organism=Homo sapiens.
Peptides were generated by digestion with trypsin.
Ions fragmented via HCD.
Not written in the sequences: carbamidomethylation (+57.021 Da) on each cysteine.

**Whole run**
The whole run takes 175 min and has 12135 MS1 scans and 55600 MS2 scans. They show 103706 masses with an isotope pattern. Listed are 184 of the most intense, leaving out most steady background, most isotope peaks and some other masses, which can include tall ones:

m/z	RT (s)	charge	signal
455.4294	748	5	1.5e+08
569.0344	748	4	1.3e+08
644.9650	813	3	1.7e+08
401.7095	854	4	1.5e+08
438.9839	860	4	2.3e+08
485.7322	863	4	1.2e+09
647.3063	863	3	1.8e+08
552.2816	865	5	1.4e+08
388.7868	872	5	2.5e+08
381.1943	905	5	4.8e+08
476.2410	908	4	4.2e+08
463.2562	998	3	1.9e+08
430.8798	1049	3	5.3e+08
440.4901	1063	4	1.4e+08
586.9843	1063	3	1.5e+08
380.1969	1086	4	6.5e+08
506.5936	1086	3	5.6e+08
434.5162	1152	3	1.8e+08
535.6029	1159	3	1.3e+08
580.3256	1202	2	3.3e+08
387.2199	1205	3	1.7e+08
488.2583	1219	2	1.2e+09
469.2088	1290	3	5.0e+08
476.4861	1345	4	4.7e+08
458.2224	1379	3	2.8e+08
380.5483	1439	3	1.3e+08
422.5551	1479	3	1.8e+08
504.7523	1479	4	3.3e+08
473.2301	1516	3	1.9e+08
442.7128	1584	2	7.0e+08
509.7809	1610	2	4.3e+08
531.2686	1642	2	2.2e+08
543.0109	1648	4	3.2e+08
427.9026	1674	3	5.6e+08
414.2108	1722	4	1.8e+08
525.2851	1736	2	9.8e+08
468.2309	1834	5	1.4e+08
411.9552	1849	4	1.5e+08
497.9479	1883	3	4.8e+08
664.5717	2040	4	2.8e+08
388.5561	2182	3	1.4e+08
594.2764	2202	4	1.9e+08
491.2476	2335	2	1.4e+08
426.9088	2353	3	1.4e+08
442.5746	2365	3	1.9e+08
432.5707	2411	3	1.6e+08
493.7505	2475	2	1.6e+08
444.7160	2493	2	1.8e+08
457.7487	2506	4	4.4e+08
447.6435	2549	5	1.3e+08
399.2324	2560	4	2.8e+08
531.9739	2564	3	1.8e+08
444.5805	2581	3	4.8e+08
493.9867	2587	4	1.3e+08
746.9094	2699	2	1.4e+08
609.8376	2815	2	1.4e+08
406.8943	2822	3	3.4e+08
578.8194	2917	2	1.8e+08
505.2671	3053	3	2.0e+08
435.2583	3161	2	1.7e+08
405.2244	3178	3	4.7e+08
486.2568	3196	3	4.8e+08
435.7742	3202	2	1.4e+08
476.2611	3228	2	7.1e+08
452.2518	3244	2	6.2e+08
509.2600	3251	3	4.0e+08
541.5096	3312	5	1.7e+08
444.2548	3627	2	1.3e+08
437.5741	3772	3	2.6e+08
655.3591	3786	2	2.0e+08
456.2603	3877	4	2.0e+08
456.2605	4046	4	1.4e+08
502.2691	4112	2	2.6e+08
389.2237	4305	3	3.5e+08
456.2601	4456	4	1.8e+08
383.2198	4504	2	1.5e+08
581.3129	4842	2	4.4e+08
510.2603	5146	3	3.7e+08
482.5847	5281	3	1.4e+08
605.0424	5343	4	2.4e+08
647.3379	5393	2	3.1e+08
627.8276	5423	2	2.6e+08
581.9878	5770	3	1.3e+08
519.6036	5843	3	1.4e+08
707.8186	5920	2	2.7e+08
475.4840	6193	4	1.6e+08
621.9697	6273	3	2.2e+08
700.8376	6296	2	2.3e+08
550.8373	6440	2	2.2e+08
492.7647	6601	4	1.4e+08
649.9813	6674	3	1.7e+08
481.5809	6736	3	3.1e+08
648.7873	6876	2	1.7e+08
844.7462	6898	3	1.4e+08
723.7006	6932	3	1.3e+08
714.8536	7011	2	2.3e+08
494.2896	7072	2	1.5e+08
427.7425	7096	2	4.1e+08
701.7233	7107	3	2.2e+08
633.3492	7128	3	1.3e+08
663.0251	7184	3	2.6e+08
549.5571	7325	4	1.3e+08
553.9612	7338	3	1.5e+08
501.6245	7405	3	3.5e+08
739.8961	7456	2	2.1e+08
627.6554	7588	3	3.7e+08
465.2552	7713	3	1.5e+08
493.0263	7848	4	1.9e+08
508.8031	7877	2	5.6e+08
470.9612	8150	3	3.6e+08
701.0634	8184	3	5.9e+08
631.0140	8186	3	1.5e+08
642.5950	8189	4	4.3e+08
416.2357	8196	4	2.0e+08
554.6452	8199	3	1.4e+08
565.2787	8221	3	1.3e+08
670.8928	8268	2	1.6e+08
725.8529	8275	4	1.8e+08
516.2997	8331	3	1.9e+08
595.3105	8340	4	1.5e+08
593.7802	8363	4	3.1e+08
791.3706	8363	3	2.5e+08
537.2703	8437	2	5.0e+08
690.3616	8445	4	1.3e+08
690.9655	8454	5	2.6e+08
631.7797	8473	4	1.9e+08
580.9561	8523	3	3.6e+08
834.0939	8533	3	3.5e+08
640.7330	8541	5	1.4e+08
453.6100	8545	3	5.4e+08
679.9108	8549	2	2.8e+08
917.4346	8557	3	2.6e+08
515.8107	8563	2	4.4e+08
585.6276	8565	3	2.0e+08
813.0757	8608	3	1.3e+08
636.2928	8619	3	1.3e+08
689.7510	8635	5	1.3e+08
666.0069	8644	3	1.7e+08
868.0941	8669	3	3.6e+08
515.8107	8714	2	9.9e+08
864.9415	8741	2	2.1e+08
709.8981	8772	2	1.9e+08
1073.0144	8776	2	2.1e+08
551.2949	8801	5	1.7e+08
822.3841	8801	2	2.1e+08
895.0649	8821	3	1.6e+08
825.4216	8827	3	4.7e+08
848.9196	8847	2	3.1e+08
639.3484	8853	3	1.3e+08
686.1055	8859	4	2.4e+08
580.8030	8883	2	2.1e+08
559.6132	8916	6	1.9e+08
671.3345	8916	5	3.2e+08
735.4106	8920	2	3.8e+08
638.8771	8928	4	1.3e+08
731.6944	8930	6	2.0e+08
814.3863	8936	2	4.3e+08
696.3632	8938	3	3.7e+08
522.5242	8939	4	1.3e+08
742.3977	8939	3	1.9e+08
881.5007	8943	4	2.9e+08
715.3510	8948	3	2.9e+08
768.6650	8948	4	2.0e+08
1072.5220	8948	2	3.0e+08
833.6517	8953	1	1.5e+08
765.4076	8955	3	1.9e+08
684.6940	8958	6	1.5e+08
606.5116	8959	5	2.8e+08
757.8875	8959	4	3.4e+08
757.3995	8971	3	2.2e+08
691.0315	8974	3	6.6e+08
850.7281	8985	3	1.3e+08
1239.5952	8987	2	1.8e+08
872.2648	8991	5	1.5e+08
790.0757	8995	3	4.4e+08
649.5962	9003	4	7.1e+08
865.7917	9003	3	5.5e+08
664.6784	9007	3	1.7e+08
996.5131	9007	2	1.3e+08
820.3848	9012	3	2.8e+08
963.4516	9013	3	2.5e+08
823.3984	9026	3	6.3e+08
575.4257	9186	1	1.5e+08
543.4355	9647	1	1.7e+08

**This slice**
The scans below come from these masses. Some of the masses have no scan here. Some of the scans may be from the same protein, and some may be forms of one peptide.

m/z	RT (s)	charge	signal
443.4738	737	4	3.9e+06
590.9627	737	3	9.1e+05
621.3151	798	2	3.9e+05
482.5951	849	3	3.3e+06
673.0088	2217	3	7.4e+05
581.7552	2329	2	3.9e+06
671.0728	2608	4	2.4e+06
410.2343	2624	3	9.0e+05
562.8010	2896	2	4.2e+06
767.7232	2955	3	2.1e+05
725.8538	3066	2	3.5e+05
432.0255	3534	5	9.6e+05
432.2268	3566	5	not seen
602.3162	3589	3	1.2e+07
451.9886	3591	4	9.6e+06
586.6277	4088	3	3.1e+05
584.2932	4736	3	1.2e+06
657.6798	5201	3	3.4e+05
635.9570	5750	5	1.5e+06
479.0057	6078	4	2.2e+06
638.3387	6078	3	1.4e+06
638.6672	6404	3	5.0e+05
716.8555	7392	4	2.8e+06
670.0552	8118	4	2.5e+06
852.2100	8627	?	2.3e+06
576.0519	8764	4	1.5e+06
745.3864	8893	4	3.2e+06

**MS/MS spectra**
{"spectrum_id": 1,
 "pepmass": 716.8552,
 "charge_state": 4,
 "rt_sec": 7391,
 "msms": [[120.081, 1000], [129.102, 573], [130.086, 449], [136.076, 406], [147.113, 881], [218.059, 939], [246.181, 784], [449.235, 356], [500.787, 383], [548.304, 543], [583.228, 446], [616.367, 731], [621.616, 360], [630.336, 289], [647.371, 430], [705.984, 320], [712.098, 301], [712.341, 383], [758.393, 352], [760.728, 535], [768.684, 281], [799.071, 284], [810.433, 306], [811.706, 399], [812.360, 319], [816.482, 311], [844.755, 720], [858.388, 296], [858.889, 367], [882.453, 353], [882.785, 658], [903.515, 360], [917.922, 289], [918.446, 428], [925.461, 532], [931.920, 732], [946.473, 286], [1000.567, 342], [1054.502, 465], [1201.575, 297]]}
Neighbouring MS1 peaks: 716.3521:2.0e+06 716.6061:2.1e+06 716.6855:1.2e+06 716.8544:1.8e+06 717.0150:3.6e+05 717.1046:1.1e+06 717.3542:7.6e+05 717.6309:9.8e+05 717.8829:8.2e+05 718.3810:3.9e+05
Identified fragments: 147.113 -> y1; 246.181 -> y2; 616.367 -> y6; 816.482 -> y8; 903.515 -> y9; 1000.567 -> y10; 500.787 -> y10^2; 760.728 -> y21^3; 799.071 -> y22^3; 844.755 -> y23^3; 882.453 -> y24^3; 218.059 -> b2; 583.228 -> b5; 858.388 -> b15^2; 931.920 -> b16^2; 621.616 -> b16^3; 768.684 -> b21^3; 811.706 -> b22^3; 129.102 -> y1-H2O; 130.086 -> y1-NH3; 946.473 -> y18-NH3^2; 712.098 -> precursor-NH3^4; 120.081 -> immonium F; 136.076 -> immonium Y; 858.889 -> b15^2 M+1; 882.785 -> y24^3 M+1
Proposed sequence: GCIHDNRTGNDRVGYFPSSLGEAIVK picked at isotope +2 - confident, 99%
Source protein: Caskin-1 (CASKIN1, Q8WXD9)

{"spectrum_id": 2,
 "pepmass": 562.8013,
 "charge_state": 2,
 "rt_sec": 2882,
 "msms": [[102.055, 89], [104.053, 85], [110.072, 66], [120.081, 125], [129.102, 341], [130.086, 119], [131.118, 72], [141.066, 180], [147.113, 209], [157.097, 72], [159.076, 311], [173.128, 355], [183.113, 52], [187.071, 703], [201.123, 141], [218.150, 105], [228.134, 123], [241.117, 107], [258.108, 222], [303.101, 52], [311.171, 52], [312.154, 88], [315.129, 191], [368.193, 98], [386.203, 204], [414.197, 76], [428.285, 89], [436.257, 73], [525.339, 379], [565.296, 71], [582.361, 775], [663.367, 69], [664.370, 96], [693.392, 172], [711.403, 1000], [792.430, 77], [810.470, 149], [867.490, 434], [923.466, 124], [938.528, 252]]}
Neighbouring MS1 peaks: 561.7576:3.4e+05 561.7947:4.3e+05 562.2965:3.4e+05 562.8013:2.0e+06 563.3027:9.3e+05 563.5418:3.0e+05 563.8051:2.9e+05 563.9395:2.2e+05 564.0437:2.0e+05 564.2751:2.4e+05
Identified fragments: 147.113 -> y1; 218.150 -> y2; 428.285 -> y4; 525.339 -> y5; 582.361 -> y6; 711.403 -> y7; 810.470 -> y8; 867.490 -> y9; 938.528 -> y10; 187.071 -> b2; 258.108 -> b3; 315.129 -> b4; 414.197 -> b5; 129.102 -> y1-H2O; 130.086 -> y1-NH3; 201.123 -> y2-NH3; 693.392 -> y7-H2O; 159.076 -> a2; 386.203 -> a5; 157.097 -> GV internal; 228.134 -> AGV internal; 102.055 -> immonium E
Proposed sequence: GEAGVEGPPLAK - confident, 99%
Source protein: Caskin-1 (CASKIN1, Q8WXD9)

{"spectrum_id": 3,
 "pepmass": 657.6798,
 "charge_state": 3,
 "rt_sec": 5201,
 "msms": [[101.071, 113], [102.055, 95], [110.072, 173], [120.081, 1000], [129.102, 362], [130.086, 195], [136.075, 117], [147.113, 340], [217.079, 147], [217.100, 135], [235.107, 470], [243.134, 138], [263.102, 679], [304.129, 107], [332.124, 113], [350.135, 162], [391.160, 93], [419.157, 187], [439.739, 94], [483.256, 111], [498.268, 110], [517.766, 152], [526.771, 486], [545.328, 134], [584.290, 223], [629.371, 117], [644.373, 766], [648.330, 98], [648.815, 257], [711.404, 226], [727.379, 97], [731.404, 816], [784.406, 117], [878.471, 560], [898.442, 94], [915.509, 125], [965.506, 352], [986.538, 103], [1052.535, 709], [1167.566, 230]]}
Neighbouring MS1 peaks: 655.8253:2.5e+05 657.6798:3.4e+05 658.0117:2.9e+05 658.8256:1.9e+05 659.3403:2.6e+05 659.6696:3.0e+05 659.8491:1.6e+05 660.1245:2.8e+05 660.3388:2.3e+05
Identified fragments: 147.113 -> y1; 545.328 -> y5; 915.509 -> y8; 986.538 -> y9; 727.379 -> b9; 784.406 -> b10; 898.442 -> b12; 129.102 -> y1-H2O; 130.086 -> y1-NH3; 120.081 -> b2-NH3^2; 101.071 -> immonium Q; 102.055 -> immonium E
Proposed sequence: VRAAGSGAGGGGSAEQLDALVK - probable, 90%
Source protein: Glutaredoxin-related protein 5, mitochondrial (GLRX5, Q86SX6)

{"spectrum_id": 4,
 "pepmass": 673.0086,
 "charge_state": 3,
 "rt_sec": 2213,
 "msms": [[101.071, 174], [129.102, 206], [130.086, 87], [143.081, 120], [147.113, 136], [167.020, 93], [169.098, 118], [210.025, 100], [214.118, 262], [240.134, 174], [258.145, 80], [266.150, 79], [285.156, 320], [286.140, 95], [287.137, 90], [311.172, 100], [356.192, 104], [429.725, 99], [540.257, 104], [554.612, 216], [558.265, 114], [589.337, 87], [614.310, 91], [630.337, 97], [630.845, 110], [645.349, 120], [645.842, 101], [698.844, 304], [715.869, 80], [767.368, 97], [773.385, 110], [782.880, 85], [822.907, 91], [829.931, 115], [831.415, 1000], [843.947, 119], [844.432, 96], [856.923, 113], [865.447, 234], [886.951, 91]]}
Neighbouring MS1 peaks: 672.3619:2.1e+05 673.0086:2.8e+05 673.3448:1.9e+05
Identified fragments: 147.113 -> y1; 589.337 -> y5; 429.725 -> y8^2; 698.844 -> y14^2; 831.415 -> y17^2; 143.081 -> b2; 214.118 -> b3; 285.156 -> b4; 356.192 -> b5; 129.102 -> y1-H2O; 130.086 -> y1-NH3; 258.145 -> y2-NH3; 822.907 -> y17-NH3^2; 169.098 -> AP internal; 240.134 -> AAP internal; 266.150 -> APP internal; 311.172 -> AAAP internal; 101.071 -> immonium Q
Proposed sequence: AAAAAPPAPPEGASPGDSARQK - probable, 90%
Source protein: Caskin-1 (CASKIN1, Q8WXD9)

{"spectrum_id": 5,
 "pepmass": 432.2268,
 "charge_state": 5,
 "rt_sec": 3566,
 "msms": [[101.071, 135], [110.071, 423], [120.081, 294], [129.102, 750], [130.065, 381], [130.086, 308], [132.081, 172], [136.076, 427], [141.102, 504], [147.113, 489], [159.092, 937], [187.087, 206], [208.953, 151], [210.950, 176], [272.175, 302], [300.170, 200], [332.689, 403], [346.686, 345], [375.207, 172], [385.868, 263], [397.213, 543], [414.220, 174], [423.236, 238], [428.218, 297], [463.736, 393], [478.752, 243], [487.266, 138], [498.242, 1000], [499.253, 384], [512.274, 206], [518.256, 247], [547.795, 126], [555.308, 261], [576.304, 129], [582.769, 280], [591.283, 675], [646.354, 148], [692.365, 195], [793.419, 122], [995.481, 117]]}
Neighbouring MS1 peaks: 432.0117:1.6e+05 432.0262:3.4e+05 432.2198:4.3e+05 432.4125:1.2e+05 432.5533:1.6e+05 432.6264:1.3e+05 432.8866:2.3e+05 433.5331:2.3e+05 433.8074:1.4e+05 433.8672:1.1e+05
Identified fragments: 147.113 -> y1; 375.207 -> y3; 423.236 -> y7^2; 487.266 -> y8^2; 555.308 -> b5; 692.365 -> b6; 346.686 -> b6^2; 428.218 -> b7^2; 463.736 -> b8^2; 499.253 -> b9^2; 129.102 -> y1-H2O; 130.086 -> y1-NH3; 478.752 -> y8-NH3^2; 101.071 -> immonium Q; 110.071 -> immonium H; 136.076 -> immonium Y; 159.092 -> immonium W
Proposed sequence: GMRPLHYAAWQGRKEPMK picked at isotope +1 - confident, 99%
Source protein: Caskin-1 (CASKIN1, Q8WXD9)

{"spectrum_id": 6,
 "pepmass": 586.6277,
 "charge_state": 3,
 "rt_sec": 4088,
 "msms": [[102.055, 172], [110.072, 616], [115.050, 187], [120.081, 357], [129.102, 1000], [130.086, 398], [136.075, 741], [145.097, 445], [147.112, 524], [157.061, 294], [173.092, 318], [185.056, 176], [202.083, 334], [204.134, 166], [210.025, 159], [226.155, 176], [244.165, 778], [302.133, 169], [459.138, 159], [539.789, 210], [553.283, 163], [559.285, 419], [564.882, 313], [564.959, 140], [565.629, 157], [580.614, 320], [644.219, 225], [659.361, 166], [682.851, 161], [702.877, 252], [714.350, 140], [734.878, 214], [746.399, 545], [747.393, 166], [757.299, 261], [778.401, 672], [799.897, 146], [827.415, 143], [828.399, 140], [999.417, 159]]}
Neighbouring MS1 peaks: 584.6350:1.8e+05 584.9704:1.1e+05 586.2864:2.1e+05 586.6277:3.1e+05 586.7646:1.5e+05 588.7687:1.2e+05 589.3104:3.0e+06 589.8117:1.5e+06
Identified fragments: none made
Proposed sequence: no confident match

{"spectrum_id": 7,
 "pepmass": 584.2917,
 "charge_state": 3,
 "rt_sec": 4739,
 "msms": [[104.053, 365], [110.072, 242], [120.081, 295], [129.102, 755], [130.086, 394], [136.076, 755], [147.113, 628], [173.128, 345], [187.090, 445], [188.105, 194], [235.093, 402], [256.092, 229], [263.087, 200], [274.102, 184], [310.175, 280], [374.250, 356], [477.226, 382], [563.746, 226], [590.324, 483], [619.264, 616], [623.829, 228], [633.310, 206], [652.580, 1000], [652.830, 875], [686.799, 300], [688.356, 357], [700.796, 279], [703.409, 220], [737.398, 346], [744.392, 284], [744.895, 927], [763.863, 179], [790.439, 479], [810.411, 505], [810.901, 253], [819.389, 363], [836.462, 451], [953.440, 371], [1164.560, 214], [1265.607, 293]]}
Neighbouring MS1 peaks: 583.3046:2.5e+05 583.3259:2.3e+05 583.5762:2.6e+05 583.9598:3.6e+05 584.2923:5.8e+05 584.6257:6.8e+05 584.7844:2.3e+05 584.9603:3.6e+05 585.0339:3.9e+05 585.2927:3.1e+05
Identified fragments: 147.113 -> y1; 374.250 -> y3; 590.324 -> y5; 703.409 -> y6; 790.439 -> y7; 1164.560 -> y10; 1265.607 -> y11; 633.310 -> y11^2; 819.389 -> y15^2; 129.102 -> y1-H2O; 130.086 -> y1-NH3; 256.092 -> N[Deamidated]GT-H2O internal; 274.102 -> N[Deamidated]GT internal; 104.053 -> immonium M
Proposed sequence: IN[Deamidated]GTVTENMSLTDARK - confident, 98%
Source protein: Tight junction protein 2 (TJP2, Q9UDY2)

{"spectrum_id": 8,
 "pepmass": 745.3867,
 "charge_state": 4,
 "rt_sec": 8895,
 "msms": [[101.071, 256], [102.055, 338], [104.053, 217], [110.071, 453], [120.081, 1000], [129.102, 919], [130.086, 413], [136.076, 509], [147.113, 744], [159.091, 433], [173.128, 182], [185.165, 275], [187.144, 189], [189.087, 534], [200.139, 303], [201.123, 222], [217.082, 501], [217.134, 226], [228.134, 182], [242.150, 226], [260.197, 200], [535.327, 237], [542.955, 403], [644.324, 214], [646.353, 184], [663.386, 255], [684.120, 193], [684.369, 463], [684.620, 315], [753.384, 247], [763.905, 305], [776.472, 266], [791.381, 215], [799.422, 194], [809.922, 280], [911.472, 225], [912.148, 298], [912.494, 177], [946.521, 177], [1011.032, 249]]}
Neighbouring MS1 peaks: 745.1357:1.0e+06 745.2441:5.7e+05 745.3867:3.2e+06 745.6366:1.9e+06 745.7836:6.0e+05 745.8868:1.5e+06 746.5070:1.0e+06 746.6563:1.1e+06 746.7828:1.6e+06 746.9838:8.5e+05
Identified fragments: 147.113 -> y1; 260.197 -> y2; 535.327 -> y4; 663.386 -> y5; 776.472 -> y6; 644.324 -> b5; 791.381 -> b6; 753.384 -> b12^2; 809.922 -> b13^2; 129.102 -> y1-H2O; 130.086 -> y1-NH3; 646.353 -> y5-NH3; 101.071 -> immonium Q; 102.055 -> immonium E; 104.053 -> immonium M; 120.081 -> immonium F; 159.091 -> immonium W
Proposed sequence: MERQVFLATWKDIPNENELQFQIK picked at isotope +1 - probable, 85%; or something unlisted - unlikely, 15%
Source protein: AP-2 complex subunit beta (AP2B1, P63010)

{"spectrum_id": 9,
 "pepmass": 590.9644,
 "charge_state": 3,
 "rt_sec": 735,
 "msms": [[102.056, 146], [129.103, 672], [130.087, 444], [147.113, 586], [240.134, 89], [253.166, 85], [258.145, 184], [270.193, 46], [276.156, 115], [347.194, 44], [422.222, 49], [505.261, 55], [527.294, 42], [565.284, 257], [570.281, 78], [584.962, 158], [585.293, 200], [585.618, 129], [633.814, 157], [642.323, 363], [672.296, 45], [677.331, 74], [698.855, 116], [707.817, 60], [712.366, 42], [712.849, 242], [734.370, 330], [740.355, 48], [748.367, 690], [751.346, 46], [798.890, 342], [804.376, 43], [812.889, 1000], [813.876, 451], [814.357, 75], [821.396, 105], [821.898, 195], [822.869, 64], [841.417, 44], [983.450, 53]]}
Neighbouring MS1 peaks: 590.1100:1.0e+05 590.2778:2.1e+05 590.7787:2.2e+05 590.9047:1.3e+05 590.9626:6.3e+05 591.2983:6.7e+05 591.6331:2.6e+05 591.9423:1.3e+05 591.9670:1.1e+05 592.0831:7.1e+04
Identified fragments: 147.113 -> y1; 276.156 -> y2; 347.194 -> y3; 505.261 -> y5; 565.284 -> y11^2; 751.346 -> y14^2; 270.193 -> b2; 527.294 -> b4; 642.323 -> b5; 841.417 -> b7; 633.814 -> b11^2; 677.331 -> b12^2; 712.849 -> b13^2; 748.367 -> b14^2; 812.889 -> b15^2; 129.103 -> y1-H2O; 130.087 -> y1-NH3; 258.145 -> y2-H2O; 253.166 -> b2-NH3; 804.376 -> b15-NH3^2; 584.962 -> precursor-H2O^3; 585.293 -> precursor-NH3^3; 102.056 -> immonium E
Proposed sequence: IRQEDAQGPRDSAAEK - confident, 99%
Source protein: Caskin-1 (CASKIN1, Q8WXD9)

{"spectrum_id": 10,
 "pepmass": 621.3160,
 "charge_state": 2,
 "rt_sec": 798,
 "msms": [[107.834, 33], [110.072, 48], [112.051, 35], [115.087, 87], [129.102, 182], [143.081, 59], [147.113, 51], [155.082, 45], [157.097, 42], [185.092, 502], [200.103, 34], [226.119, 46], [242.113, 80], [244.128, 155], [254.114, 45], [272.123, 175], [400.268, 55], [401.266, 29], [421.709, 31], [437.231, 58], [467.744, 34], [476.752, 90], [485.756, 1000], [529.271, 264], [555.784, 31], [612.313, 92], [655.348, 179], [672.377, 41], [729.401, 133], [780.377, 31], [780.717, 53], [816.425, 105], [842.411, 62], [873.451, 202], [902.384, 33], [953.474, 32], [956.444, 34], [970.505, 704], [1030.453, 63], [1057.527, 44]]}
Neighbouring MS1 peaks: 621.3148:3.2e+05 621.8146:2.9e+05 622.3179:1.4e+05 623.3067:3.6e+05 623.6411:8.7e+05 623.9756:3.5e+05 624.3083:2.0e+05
Identified fragments: 147.113 -> y1; 400.268 -> y3; 672.377 -> y6; 729.401 -> y7; 816.425 -> y8; 873.451 -> y9; 437.231 -> y9^2; 970.505 -> y10; 485.756 -> y10^2; 1057.527 -> y11; 529.271 -> y11^2; 185.092 -> b2; 272.123 -> b3; 129.102 -> y1-H2O; 655.348 -> y6-NH3; 953.474 -> y10-NH3; 476.752 -> y10-H2O^2; 555.784 -> y12-H2O^2; 254.114 -> b3-H2O; 157.097 -> a2; 244.128 -> a3; 612.313 -> precursor-H2O^2; 155.082 -> PG internal; 242.113 -> SPG internal
Proposed sequence: [Acetyl]-AASPGSGSANPRK - confident, 99%
Source protein: CREB-regulated transcription coactivator 3 (CRTC3, Q6UUV7)

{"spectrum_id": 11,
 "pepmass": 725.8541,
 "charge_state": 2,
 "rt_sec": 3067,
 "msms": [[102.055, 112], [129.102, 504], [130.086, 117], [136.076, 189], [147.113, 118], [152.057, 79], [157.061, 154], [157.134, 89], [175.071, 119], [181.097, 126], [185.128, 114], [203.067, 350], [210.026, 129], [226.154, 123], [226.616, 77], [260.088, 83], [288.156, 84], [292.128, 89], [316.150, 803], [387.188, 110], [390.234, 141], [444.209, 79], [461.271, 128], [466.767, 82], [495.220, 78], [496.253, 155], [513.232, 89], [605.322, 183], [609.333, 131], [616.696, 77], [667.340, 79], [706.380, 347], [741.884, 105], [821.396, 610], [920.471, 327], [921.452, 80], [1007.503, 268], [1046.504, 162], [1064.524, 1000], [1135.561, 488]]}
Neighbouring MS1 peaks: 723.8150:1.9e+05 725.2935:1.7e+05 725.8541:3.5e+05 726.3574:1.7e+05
Identified fragments: 147.113 -> y1; 390.234 -> y4; 461.271 -> y5; 605.322 -> y7; 706.380 -> y8; 821.396 -> y9; 920.471 -> y10; 1007.503 -> y11; 1064.524 -> y12; 1135.561 -> y13; 203.067 -> b2; 316.150 -> b3; 387.188 -> b4; 444.209 -> b5; 129.102 -> y1-H2O; 130.086 -> y1-NH3; 1046.504 -> y12-H2O; 513.232 -> b6-H2O; 175.071 -> a2; 288.156 -> a3; 157.134 -> LA-CO internal; 185.128 -> LA internal
Proposed sequence: SDLAGSVDTGSAGSVK - confident, 99%
Source protein: Caskin-1 (CASKIN1, Q8WXD9)

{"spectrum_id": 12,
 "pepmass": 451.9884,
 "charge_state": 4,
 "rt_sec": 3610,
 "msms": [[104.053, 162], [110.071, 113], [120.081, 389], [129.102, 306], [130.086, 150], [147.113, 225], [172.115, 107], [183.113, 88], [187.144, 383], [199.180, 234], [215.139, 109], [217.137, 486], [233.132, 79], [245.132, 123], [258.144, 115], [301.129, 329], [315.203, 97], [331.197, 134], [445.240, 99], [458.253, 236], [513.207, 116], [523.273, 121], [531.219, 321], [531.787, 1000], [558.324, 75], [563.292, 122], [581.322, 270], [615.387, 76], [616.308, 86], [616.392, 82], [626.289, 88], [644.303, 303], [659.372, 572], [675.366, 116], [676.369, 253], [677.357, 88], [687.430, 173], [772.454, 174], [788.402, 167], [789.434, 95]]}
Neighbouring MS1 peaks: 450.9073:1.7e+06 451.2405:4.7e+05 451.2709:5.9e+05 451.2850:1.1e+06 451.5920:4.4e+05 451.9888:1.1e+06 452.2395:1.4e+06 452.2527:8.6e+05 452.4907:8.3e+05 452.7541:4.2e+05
Identified fragments: 147.113 -> y1; 458.253 -> y8^2; 531.787 -> y9^2; 581.322 -> y10^2; 301.129 -> b2; 531.219 -> b4; 644.303 -> b5; 129.102 -> y1-H2O; 130.086 -> y1-NH3; 258.144 -> y2-NH3; 523.273 -> y9-NH3^2; 513.207 -> b4-H2O; 626.289 -> b5-H2O; 616.308 -> a5; 110.071 -> immonium H; 120.081 -> immonium F
Proposed sequence: YHTEIVFARTSPQQK - probable, 90%
Source protein: Sodium/potassium-transporting ATPase subunit alpha-1 (ATP1A1, P05023)
Probably mixed in: MLTINPSK (2+, m/z 452.25): 245.132 -> b2; 331.197 -> y3; 445.240 -> y4; 558.324 -> y5; 659.372 -> y6; 772.454 -> y7

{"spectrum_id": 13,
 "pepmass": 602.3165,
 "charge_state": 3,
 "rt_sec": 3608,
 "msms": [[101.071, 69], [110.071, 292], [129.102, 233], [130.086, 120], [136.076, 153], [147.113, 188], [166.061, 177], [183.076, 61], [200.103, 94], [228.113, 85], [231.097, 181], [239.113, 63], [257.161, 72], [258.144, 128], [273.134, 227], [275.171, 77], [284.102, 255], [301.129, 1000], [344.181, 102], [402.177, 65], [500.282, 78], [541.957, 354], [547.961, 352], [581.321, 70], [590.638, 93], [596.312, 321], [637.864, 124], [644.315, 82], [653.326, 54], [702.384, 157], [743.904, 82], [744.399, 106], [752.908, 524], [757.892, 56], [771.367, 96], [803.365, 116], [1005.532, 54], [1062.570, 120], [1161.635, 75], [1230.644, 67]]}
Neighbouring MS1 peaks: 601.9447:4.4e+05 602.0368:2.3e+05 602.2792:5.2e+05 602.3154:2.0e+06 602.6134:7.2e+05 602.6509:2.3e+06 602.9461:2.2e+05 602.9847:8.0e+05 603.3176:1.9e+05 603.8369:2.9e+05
The same neutral mass as scan 12, in a different charge state and at about the same time. Recurring here: scan 12's b2, y1 and y10^2.
Identified fragments: 147.113 -> y1; 275.171 -> y2; 500.282 -> y4; 1062.570 -> y9; 1161.635 -> y10; 581.321 -> y10^2; 637.864 -> y11^2; 702.384 -> y12^2; 752.908 -> y13^2; 547.961 -> y14^3; 301.129 -> b2; 402.177 -> b3; 653.326 -> b11^2; 129.102 -> y1-H2O; 130.086 -> y1-NH3; 257.161 -> y2-H2O; 258.144 -> y2-NH3; 743.904 -> y13-H2O^2; 744.399 -> y13-NH3^2; 273.134 -> a2; 596.312 -> precursor-H2O^3; 231.097 -> TE internal; 239.113 -> HT internal; 344.181 -> TEI internal; 101.071 -> immonium Q; 110.071 -> immonium H; 136.076 -> immonium Y
Proposed sequence: YHTEIVFARTSPQQK - confident, 99%
Source protein: Sodium/potassium-transporting ATPase subunit alpha-1 (ATP1A1, P05023)

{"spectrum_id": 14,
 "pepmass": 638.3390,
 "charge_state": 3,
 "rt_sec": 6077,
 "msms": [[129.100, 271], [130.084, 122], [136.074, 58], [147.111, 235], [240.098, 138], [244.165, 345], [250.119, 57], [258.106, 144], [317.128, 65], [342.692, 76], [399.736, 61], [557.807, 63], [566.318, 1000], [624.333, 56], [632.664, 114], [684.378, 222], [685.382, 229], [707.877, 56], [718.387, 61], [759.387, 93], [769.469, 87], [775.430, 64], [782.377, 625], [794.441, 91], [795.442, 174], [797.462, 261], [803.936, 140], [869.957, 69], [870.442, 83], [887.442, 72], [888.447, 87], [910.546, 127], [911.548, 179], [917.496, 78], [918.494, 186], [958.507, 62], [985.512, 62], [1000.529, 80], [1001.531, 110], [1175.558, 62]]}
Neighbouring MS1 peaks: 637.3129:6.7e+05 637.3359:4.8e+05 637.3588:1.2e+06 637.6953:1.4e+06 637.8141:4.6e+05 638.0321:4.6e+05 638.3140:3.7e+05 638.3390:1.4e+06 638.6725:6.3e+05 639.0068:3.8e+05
Identified fragments: 147.111 -> y1; 566.318 -> y10^2; 707.877 -> y13^2; 782.377 -> b8; 775.430 -> b15^2; 803.936 -> b16^2; 130.084 -> y1-NH3; 1000.529 -> y9-H2O; 557.807 -> y10-NH3^2; 632.664 -> precursor-NH3^3
Proposed sequence: GGDRIPADLRIISANGCK - probable, 90%
Source protein: Sodium/potassium-transporting ATPase subunit alpha-1 (ATP1A1, P05023)
Probably mixed in: IARNTQIIIQEESGIPK (3+, m/z 637.36): 244.165 -> y2; 684.378 -> b6; 759.387 -> y7; 797.462 -> b7; 887.442 -> y8; 910.546 -> b8

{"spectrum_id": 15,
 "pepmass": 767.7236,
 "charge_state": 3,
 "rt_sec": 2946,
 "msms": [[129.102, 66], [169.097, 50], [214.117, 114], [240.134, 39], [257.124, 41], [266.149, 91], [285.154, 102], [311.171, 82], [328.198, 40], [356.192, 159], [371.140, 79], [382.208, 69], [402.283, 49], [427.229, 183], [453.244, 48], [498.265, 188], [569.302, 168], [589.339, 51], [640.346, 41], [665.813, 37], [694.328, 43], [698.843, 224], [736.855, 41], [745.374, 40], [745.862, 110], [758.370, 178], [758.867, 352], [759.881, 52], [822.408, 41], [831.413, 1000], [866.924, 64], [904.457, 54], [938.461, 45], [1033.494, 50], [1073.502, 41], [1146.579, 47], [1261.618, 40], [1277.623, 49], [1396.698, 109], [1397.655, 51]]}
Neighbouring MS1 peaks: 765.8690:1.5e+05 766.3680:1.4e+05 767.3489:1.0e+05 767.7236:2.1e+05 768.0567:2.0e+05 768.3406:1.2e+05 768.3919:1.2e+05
Against scan 4, this peptide measures about 284.15 Da heavier. The peaks in common include that scan's b3, b4, b5, y5, y14^2 and y17^2. Shifted by that mass: that scan's b2 to 427.229 (b6 here).
Identified fragments: 589.339 -> y5; 698.843 -> y14^2; 831.413 -> y17^2; 866.924 -> y18^2; 214.117 -> b3; 285.154 -> b4; 356.192 -> b5; 427.229 -> b6; 498.265 -> b7; 569.302 -> b8; 129.102 -> y1-H2O; 822.408 -> y17-H2O^2; 328.198 -> a5; 169.097 -> AP internal; 240.134 -> AAP internal; 266.149 -> APP internal; 311.171 -> AAAP internal
Proposed sequence: AAAAAAAAAPPAPPEGASPGDSARQK - probable, 90%
Source protein: Caskin-1 (CASKIN1, Q8WXD9)

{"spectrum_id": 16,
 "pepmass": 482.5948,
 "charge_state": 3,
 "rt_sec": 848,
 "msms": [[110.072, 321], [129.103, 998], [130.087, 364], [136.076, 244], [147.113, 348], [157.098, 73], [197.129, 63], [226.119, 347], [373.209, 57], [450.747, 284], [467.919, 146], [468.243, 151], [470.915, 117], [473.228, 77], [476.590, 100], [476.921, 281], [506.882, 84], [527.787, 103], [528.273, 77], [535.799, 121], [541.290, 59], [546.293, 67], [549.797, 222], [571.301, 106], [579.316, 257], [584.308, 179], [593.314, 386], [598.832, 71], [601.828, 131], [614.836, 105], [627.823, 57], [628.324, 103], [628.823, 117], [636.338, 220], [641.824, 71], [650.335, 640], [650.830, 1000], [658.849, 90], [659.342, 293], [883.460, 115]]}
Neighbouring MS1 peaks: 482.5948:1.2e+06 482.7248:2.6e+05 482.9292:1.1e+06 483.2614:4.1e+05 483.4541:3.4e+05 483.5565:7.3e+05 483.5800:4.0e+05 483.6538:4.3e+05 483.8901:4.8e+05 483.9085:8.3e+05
Identified fragments: 147.113 -> y1; 546.293 -> y5; 450.747 -> b7^2; 549.797 -> b9^2; 593.314 -> b10^2; 650.335 -> b11^2; 129.103 -> y1-H2O; 130.087 -> y1-NH3; 598.832 -> y10-NH3^2; 883.460 -> b7-NH3; 541.290 -> b9-NH3^2; 584.308 -> b10-H2O^2; 641.824 -> b11-NH3^2; 476.590 -> precursor-H2O^3; 476.921 -> precursor-NH3^3
Proposed sequence: TMRQRLNPTSNK - probable, 90%
Source protein: Tight junction protein 2 (TJP2, Q9UDY2)

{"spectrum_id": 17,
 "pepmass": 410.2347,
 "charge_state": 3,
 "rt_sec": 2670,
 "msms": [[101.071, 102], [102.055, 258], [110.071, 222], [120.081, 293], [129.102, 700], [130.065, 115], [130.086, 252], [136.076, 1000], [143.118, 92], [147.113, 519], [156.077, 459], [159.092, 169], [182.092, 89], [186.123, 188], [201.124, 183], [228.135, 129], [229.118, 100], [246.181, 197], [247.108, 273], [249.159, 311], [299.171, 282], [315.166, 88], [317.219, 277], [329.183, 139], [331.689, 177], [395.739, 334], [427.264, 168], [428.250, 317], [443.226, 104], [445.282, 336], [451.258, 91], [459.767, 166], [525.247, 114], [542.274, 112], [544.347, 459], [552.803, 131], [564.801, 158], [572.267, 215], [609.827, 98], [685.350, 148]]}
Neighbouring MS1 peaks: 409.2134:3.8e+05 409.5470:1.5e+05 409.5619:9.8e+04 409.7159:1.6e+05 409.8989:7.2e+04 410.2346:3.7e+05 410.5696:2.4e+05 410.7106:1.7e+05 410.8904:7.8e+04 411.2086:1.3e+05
Identified fragments: 147.113 -> y1; 246.181 -> y2; 317.219 -> y3; 445.282 -> y4; 544.347 -> y5; 186.123 -> b2; 315.166 -> b3; 443.226 -> b4; 572.267 -> b5; 685.350 -> b6; 129.102 -> y1-H2O; 130.086 -> y1-NH3; 427.264 -> y4-H2O; 428.250 -> y4-NH3; 299.171 -> VQA internal; 101.071 -> immonium Q; 102.055 -> immonium E
Proposed sequence: GKEQELVQAVK - confident, 99%
Source protein: Caskin-1 (CASKIN1, Q8WXD9)

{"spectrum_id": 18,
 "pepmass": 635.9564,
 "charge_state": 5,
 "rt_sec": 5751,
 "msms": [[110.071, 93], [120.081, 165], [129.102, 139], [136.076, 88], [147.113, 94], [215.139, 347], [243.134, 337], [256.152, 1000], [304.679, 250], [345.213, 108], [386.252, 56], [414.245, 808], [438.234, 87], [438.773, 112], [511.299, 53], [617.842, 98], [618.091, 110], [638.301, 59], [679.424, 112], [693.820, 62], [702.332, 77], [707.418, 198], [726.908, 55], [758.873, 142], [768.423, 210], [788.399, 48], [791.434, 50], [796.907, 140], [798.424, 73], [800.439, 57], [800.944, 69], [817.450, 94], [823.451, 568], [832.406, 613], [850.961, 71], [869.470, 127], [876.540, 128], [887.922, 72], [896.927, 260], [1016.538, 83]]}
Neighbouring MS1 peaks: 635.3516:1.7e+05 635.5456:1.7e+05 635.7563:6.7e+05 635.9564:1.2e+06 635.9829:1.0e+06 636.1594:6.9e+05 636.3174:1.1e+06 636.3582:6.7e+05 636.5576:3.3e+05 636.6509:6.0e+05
Identified fragments: 147.113 -> y1; 345.213 -> y3; 768.423 -> y7; 869.470 -> y8; 1016.538 -> y9; 796.907 -> y15^2; 823.451 -> y23^3; 414.245 -> b4; 511.299 -> b5; 256.152 -> b5^2; 304.679 -> b6^2; 707.418 -> b7; 129.102 -> y1-H2O; 788.399 -> y15-NH3^2; 386.252 -> a4; 679.424 -> a7; 110.071 -> immonium H; 120.081 -> immonium F
Proposed sequence: RASVPPVPGKPRQVLPPGTSHFTPPQTPTK picked at isotope +1 - probable, 90%
Source protein: Caskin-1 (CASKIN1, Q8WXD9)

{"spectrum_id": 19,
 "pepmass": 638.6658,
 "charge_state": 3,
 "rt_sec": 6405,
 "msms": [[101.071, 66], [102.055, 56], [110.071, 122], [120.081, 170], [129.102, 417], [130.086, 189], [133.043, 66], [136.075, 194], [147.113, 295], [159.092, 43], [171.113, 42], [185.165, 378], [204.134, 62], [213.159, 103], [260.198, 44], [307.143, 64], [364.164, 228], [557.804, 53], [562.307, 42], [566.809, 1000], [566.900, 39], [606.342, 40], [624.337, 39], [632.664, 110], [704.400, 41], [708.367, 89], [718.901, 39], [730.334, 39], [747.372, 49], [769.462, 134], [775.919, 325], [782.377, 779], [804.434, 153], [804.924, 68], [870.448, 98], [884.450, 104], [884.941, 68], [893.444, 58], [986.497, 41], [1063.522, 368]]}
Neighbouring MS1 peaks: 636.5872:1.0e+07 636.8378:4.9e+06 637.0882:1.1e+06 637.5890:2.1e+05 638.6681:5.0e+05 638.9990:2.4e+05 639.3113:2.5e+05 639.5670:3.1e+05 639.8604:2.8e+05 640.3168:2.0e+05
Compared with scan 14, the neutral mass is about 0.98 Da heavier. Shared peaks include scan 14's b8 and y1. Shifted by that mass, divided by the ion's charge: scan 14's b15^2 to 775.919, b16^2 to 804.434, y10^2 to 566.809, y13^2 to 708.367.
Identified fragments: 147.113 -> y1; 307.143 -> y2; 364.164 -> y3; 566.809 -> y10^2; 708.367 -> y13^2; 562.307 -> y15^3; 782.377 -> b8; 775.919 -> b15^2; 804.434 -> b16^2; 884.450 -> b17^2; 129.102 -> y1-H2O; 130.086 -> y1-NH3; 557.804 -> y10-H2O^2; 632.664 -> precursor-H2O^3; 133.043 -> immonium C(cam)
Proposed sequence: GGDRIPADLRIISAN[Deamidated]GCK - likely, 75%; or something unlisted - unlikely, 25%
Source protein: Sodium/potassium-transporting ATPase subunit alpha-1 (ATP1A1, P05023), if the peptide is right

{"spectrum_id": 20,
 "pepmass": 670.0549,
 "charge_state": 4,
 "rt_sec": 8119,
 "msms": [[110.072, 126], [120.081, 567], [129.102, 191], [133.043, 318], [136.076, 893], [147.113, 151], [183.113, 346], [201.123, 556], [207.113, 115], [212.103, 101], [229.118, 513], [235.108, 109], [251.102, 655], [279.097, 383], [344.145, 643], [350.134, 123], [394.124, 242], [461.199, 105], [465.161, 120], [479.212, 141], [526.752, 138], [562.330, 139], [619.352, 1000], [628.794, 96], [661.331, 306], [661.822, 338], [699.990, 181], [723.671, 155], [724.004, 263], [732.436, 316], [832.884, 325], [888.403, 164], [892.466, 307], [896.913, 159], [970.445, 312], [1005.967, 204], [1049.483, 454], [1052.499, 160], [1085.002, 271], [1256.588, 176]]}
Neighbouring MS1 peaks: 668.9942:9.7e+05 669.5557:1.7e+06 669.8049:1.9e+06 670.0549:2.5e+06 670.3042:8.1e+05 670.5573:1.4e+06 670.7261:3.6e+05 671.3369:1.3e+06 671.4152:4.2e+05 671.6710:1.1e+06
Identified fragments: 147.113 -> y1; 562.330 -> y5; 619.352 -> y6; 732.436 -> y7; 892.466 -> y8; 1052.499 -> y9; 526.752 -> y9^2; 1256.588 -> y11; 628.794 -> y11^2; 832.884 -> y15^2; 896.913 -> y16^2; 970.445 -> y17^2; 1005.967 -> y18^2; 1049.483 -> y19^2; 699.990 -> y19^3; 1085.002 -> y20^2; 723.671 -> y20^3; 229.118 -> b2; 344.145 -> b3; 129.102 -> y1-H2O; 888.403 -> y16-NH3^2; 201.123 -> a2; 207.113 -> YA-CO internal; 235.108 -> YA internal; 251.102 -> DY-CO internal; 279.097 -> DY internal; 350.134 -> DYA internal; 394.124 -> DDY internal; 465.161 -> DDYA internal; 110.072 -> immonium H; 120.081 -> immonium F; 133.043 -> immonium C(cam); 136.076 -> immonium Y; 724.004 -> y20^3 M+1
Proposed sequence: LDDYASAFQGHDVGFCCLGTTRGK picked at isotope +2 - confident, 99%
Source protein: Protein HTATIP2 (HTATIP2, Q9BUP3)

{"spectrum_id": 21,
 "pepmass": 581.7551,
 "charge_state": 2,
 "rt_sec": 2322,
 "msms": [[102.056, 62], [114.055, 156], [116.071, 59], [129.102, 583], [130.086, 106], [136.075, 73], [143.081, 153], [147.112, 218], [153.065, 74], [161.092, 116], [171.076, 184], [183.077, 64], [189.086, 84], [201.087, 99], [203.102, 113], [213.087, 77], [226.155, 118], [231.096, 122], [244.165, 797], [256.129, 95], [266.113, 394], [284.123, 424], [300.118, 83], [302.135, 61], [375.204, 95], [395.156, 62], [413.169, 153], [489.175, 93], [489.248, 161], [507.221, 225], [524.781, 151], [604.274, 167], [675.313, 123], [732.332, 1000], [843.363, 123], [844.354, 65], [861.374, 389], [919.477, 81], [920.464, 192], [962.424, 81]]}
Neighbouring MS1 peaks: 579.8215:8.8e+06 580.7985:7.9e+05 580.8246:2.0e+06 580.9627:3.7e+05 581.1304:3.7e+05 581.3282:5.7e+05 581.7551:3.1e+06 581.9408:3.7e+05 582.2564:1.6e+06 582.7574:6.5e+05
Identified fragments: 147.112 -> y1; 861.374 -> y8; 962.424 -> y9; 114.055 -> b1; 201.087 -> b2; 302.135 -> b3; 129.102 -> y1-H2O; 130.086 -> y1-NH3; 843.363 -> y8-H2O; 844.354 -> y8-NH3; 183.077 -> b2-H2O; 284.123 -> b3-H2O; 102.056 -> immonium E
Proposed sequence: [Acetyl]-ASTPMGNEGEK - probable, 90%
Source protein: Putative protein T-ENOL (CDIPTOSP, P0DO92)

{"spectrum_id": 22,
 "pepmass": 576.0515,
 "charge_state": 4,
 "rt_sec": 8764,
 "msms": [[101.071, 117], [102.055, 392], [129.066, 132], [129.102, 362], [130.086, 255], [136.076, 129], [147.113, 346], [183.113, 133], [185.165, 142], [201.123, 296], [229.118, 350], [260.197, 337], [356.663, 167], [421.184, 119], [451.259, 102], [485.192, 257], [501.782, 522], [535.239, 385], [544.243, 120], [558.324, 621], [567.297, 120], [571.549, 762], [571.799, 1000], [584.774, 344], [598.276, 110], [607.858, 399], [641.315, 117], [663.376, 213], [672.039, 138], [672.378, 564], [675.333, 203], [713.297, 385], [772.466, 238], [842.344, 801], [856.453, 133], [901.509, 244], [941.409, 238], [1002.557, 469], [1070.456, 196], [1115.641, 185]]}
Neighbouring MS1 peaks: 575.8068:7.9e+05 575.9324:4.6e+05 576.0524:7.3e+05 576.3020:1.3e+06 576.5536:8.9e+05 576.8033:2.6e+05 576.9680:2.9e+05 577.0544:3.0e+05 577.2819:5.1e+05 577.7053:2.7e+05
Identified fragments: 147.113 -> y1; 260.197 -> y2; 772.466 -> y6; 901.509 -> y7; 451.259 -> y7^2; 1002.557 -> y8; 501.782 -> y8^2; 1115.641 -> y9; 558.324 -> y9^2; 607.858 -> y10^2; 672.378 -> y11^2; 544.243 -> b9^2; 129.102 -> y1-H2O; 130.086 -> y1-NH3; 663.376 -> y11-H2O^2; 485.192 -> b4-NH3; 598.276 -> b5-NH3; 713.297 -> b6-NH3; 356.663 -> b6-H2O^2; 842.344 -> b7-NH3; 421.184 -> b7-H2O^2; 941.409 -> b8-NH3; 1070.456 -> b9-NH3; 535.239 -> b9-H2O^2; 584.774 -> b10-H2O^2; 641.315 -> b11-H2O^2; 101.071 -> a1; 571.549 -> precursor-H2O^4; 571.799 -> precursor-NH3^4; 201.123 -> LD-CO internal; 229.118 -> LD internal; 102.055 -> immonium E
Proposed sequence: QCGRLDEVEVLTENLRELK - probable, 90%
Source protein: Rabenosyn-5 (RBSN, Q9H1K0)

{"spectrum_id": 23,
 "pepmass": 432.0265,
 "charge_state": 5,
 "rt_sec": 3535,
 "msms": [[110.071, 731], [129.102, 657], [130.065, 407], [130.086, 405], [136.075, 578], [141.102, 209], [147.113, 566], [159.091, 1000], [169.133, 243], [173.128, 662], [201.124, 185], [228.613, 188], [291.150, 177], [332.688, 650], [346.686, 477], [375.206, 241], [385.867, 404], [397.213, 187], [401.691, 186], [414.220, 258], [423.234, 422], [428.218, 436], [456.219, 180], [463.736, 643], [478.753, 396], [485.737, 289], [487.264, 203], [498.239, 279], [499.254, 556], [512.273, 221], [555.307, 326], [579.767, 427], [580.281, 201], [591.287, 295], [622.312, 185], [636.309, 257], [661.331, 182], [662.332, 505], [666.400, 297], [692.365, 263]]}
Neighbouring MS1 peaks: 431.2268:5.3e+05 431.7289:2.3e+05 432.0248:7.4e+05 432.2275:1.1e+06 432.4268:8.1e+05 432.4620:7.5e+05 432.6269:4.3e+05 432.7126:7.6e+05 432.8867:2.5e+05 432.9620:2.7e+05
Identified fragments: 147.113 -> y1; 375.206 -> y3; 423.234 -> y7^2; 487.264 -> y8^2; 555.307 -> b5; 692.365 -> b6; 346.686 -> b6^2; 428.218 -> b7^2; 463.736 -> b8^2; 499.254 -> b9^2; 129.102 -> y1-H2O; 130.086 -> y1-NH3; 478.753 -> y8-NH3^2; 110.071 -> immonium H; 136.075 -> immonium Y; 159.091 -> immonium W
Proposed sequence: GMRPLHYAAWQGRKEPMK - confident, 99%
Source protein: Caskin-1 (CASKIN1, Q8WXD9)

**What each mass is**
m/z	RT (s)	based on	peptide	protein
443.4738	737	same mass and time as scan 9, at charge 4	IRQEDAQGPRDSAAEK	CASKIN1
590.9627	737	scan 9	IRQEDAQGPRDSAAEK	CASKIN1
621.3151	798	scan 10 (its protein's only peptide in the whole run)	[Acetyl]-AASPGSGSANPRK	CRTC3 (rests on one peptide)
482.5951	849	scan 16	TMRQRLNPTSNK	TJP2
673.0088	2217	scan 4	AAAAAPPAPPEGASPGDSARQK	CASKIN1
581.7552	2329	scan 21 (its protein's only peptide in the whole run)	[Acetyl]-ASTPMGNEGEK	CDIPTOSP (rests on one peptide)
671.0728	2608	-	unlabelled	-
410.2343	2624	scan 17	GKEQELVQAVK	CASKIN1
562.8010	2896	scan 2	GEAGVEGPPLAK	CASKIN1
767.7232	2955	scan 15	AAAAAAAAAPPAPPEGASPGDSARQK	CASKIN1
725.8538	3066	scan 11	SDLAGSVDTGSAGSVK	CASKIN1
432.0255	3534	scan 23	GMRPLHYAAWQGRKEPMK	CASKIN1
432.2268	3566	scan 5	GMRPLHYAAWQGRKEPMK picked at isotope +1	CASKIN1
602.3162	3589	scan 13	YHTEIVFARTSPQQK	ATP1A1
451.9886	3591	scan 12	YHTEIVFARTSPQQK	ATP1A1
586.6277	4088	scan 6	unlabelled	-
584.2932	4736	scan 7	IN[Deamidated]GTVTENMSLTDARK	TJP2
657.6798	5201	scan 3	VRAAGSGAGGGGSAEQLDALVK	GLRX5
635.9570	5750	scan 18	RASVPPVPGKPRQVLPPGTSHFTPPQTPTK picked at isotope +1	CASKIN1
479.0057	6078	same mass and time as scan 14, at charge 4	GGDRIPADLRIISANGCK	ATP1A1
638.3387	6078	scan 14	GGDRIPADLRIISANGCK	ATP1A1
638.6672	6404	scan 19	GGDRIPADLRIISAN[Deamidated]GCK (uncertain)	ATP1A1, if the peptide is right
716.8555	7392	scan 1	GCIHDNRTGNDRVGYFPSSLGEAIVK picked at isotope +2	CASKIN1
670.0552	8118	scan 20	LDDYASAFQGHDVGFCCLGTTRGK picked at isotope +2	HTATIP2
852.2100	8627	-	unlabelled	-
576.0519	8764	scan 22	QCGRLDEVEVLTENLRELK	RBSN
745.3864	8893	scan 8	MERQVFLATWKDIPNENELQFQIK picked at isotope +1	AP2B1

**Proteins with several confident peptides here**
- Scans 1, 2, 4, 5, 9, 11, 15, 17, 18 and 23: 9 peptides of Caskin-1 (CASKIN1, Q8WXD9). These scans cover residues 2-12, 82-99, 322-347, 753-782, 987-1002, 1106-1117, 1347-1372 and 1391-1406 of its 1431 residues.
- Scans 7 and 16: 2 peptides of Tight junction protein 2 (TJP2, Q9UDY2). These scans cover residues 353-368 and 823-834 of its 1190 residues.
- Scans 12, 13 and 14: 2 peptides of Sodium/potassium-transporting ATPase subunit alpha-1 (ATP1A1, P05023). These scans cover residues 195-212 and 684-698 of its 1023 residues. Scan 19 may belong here too.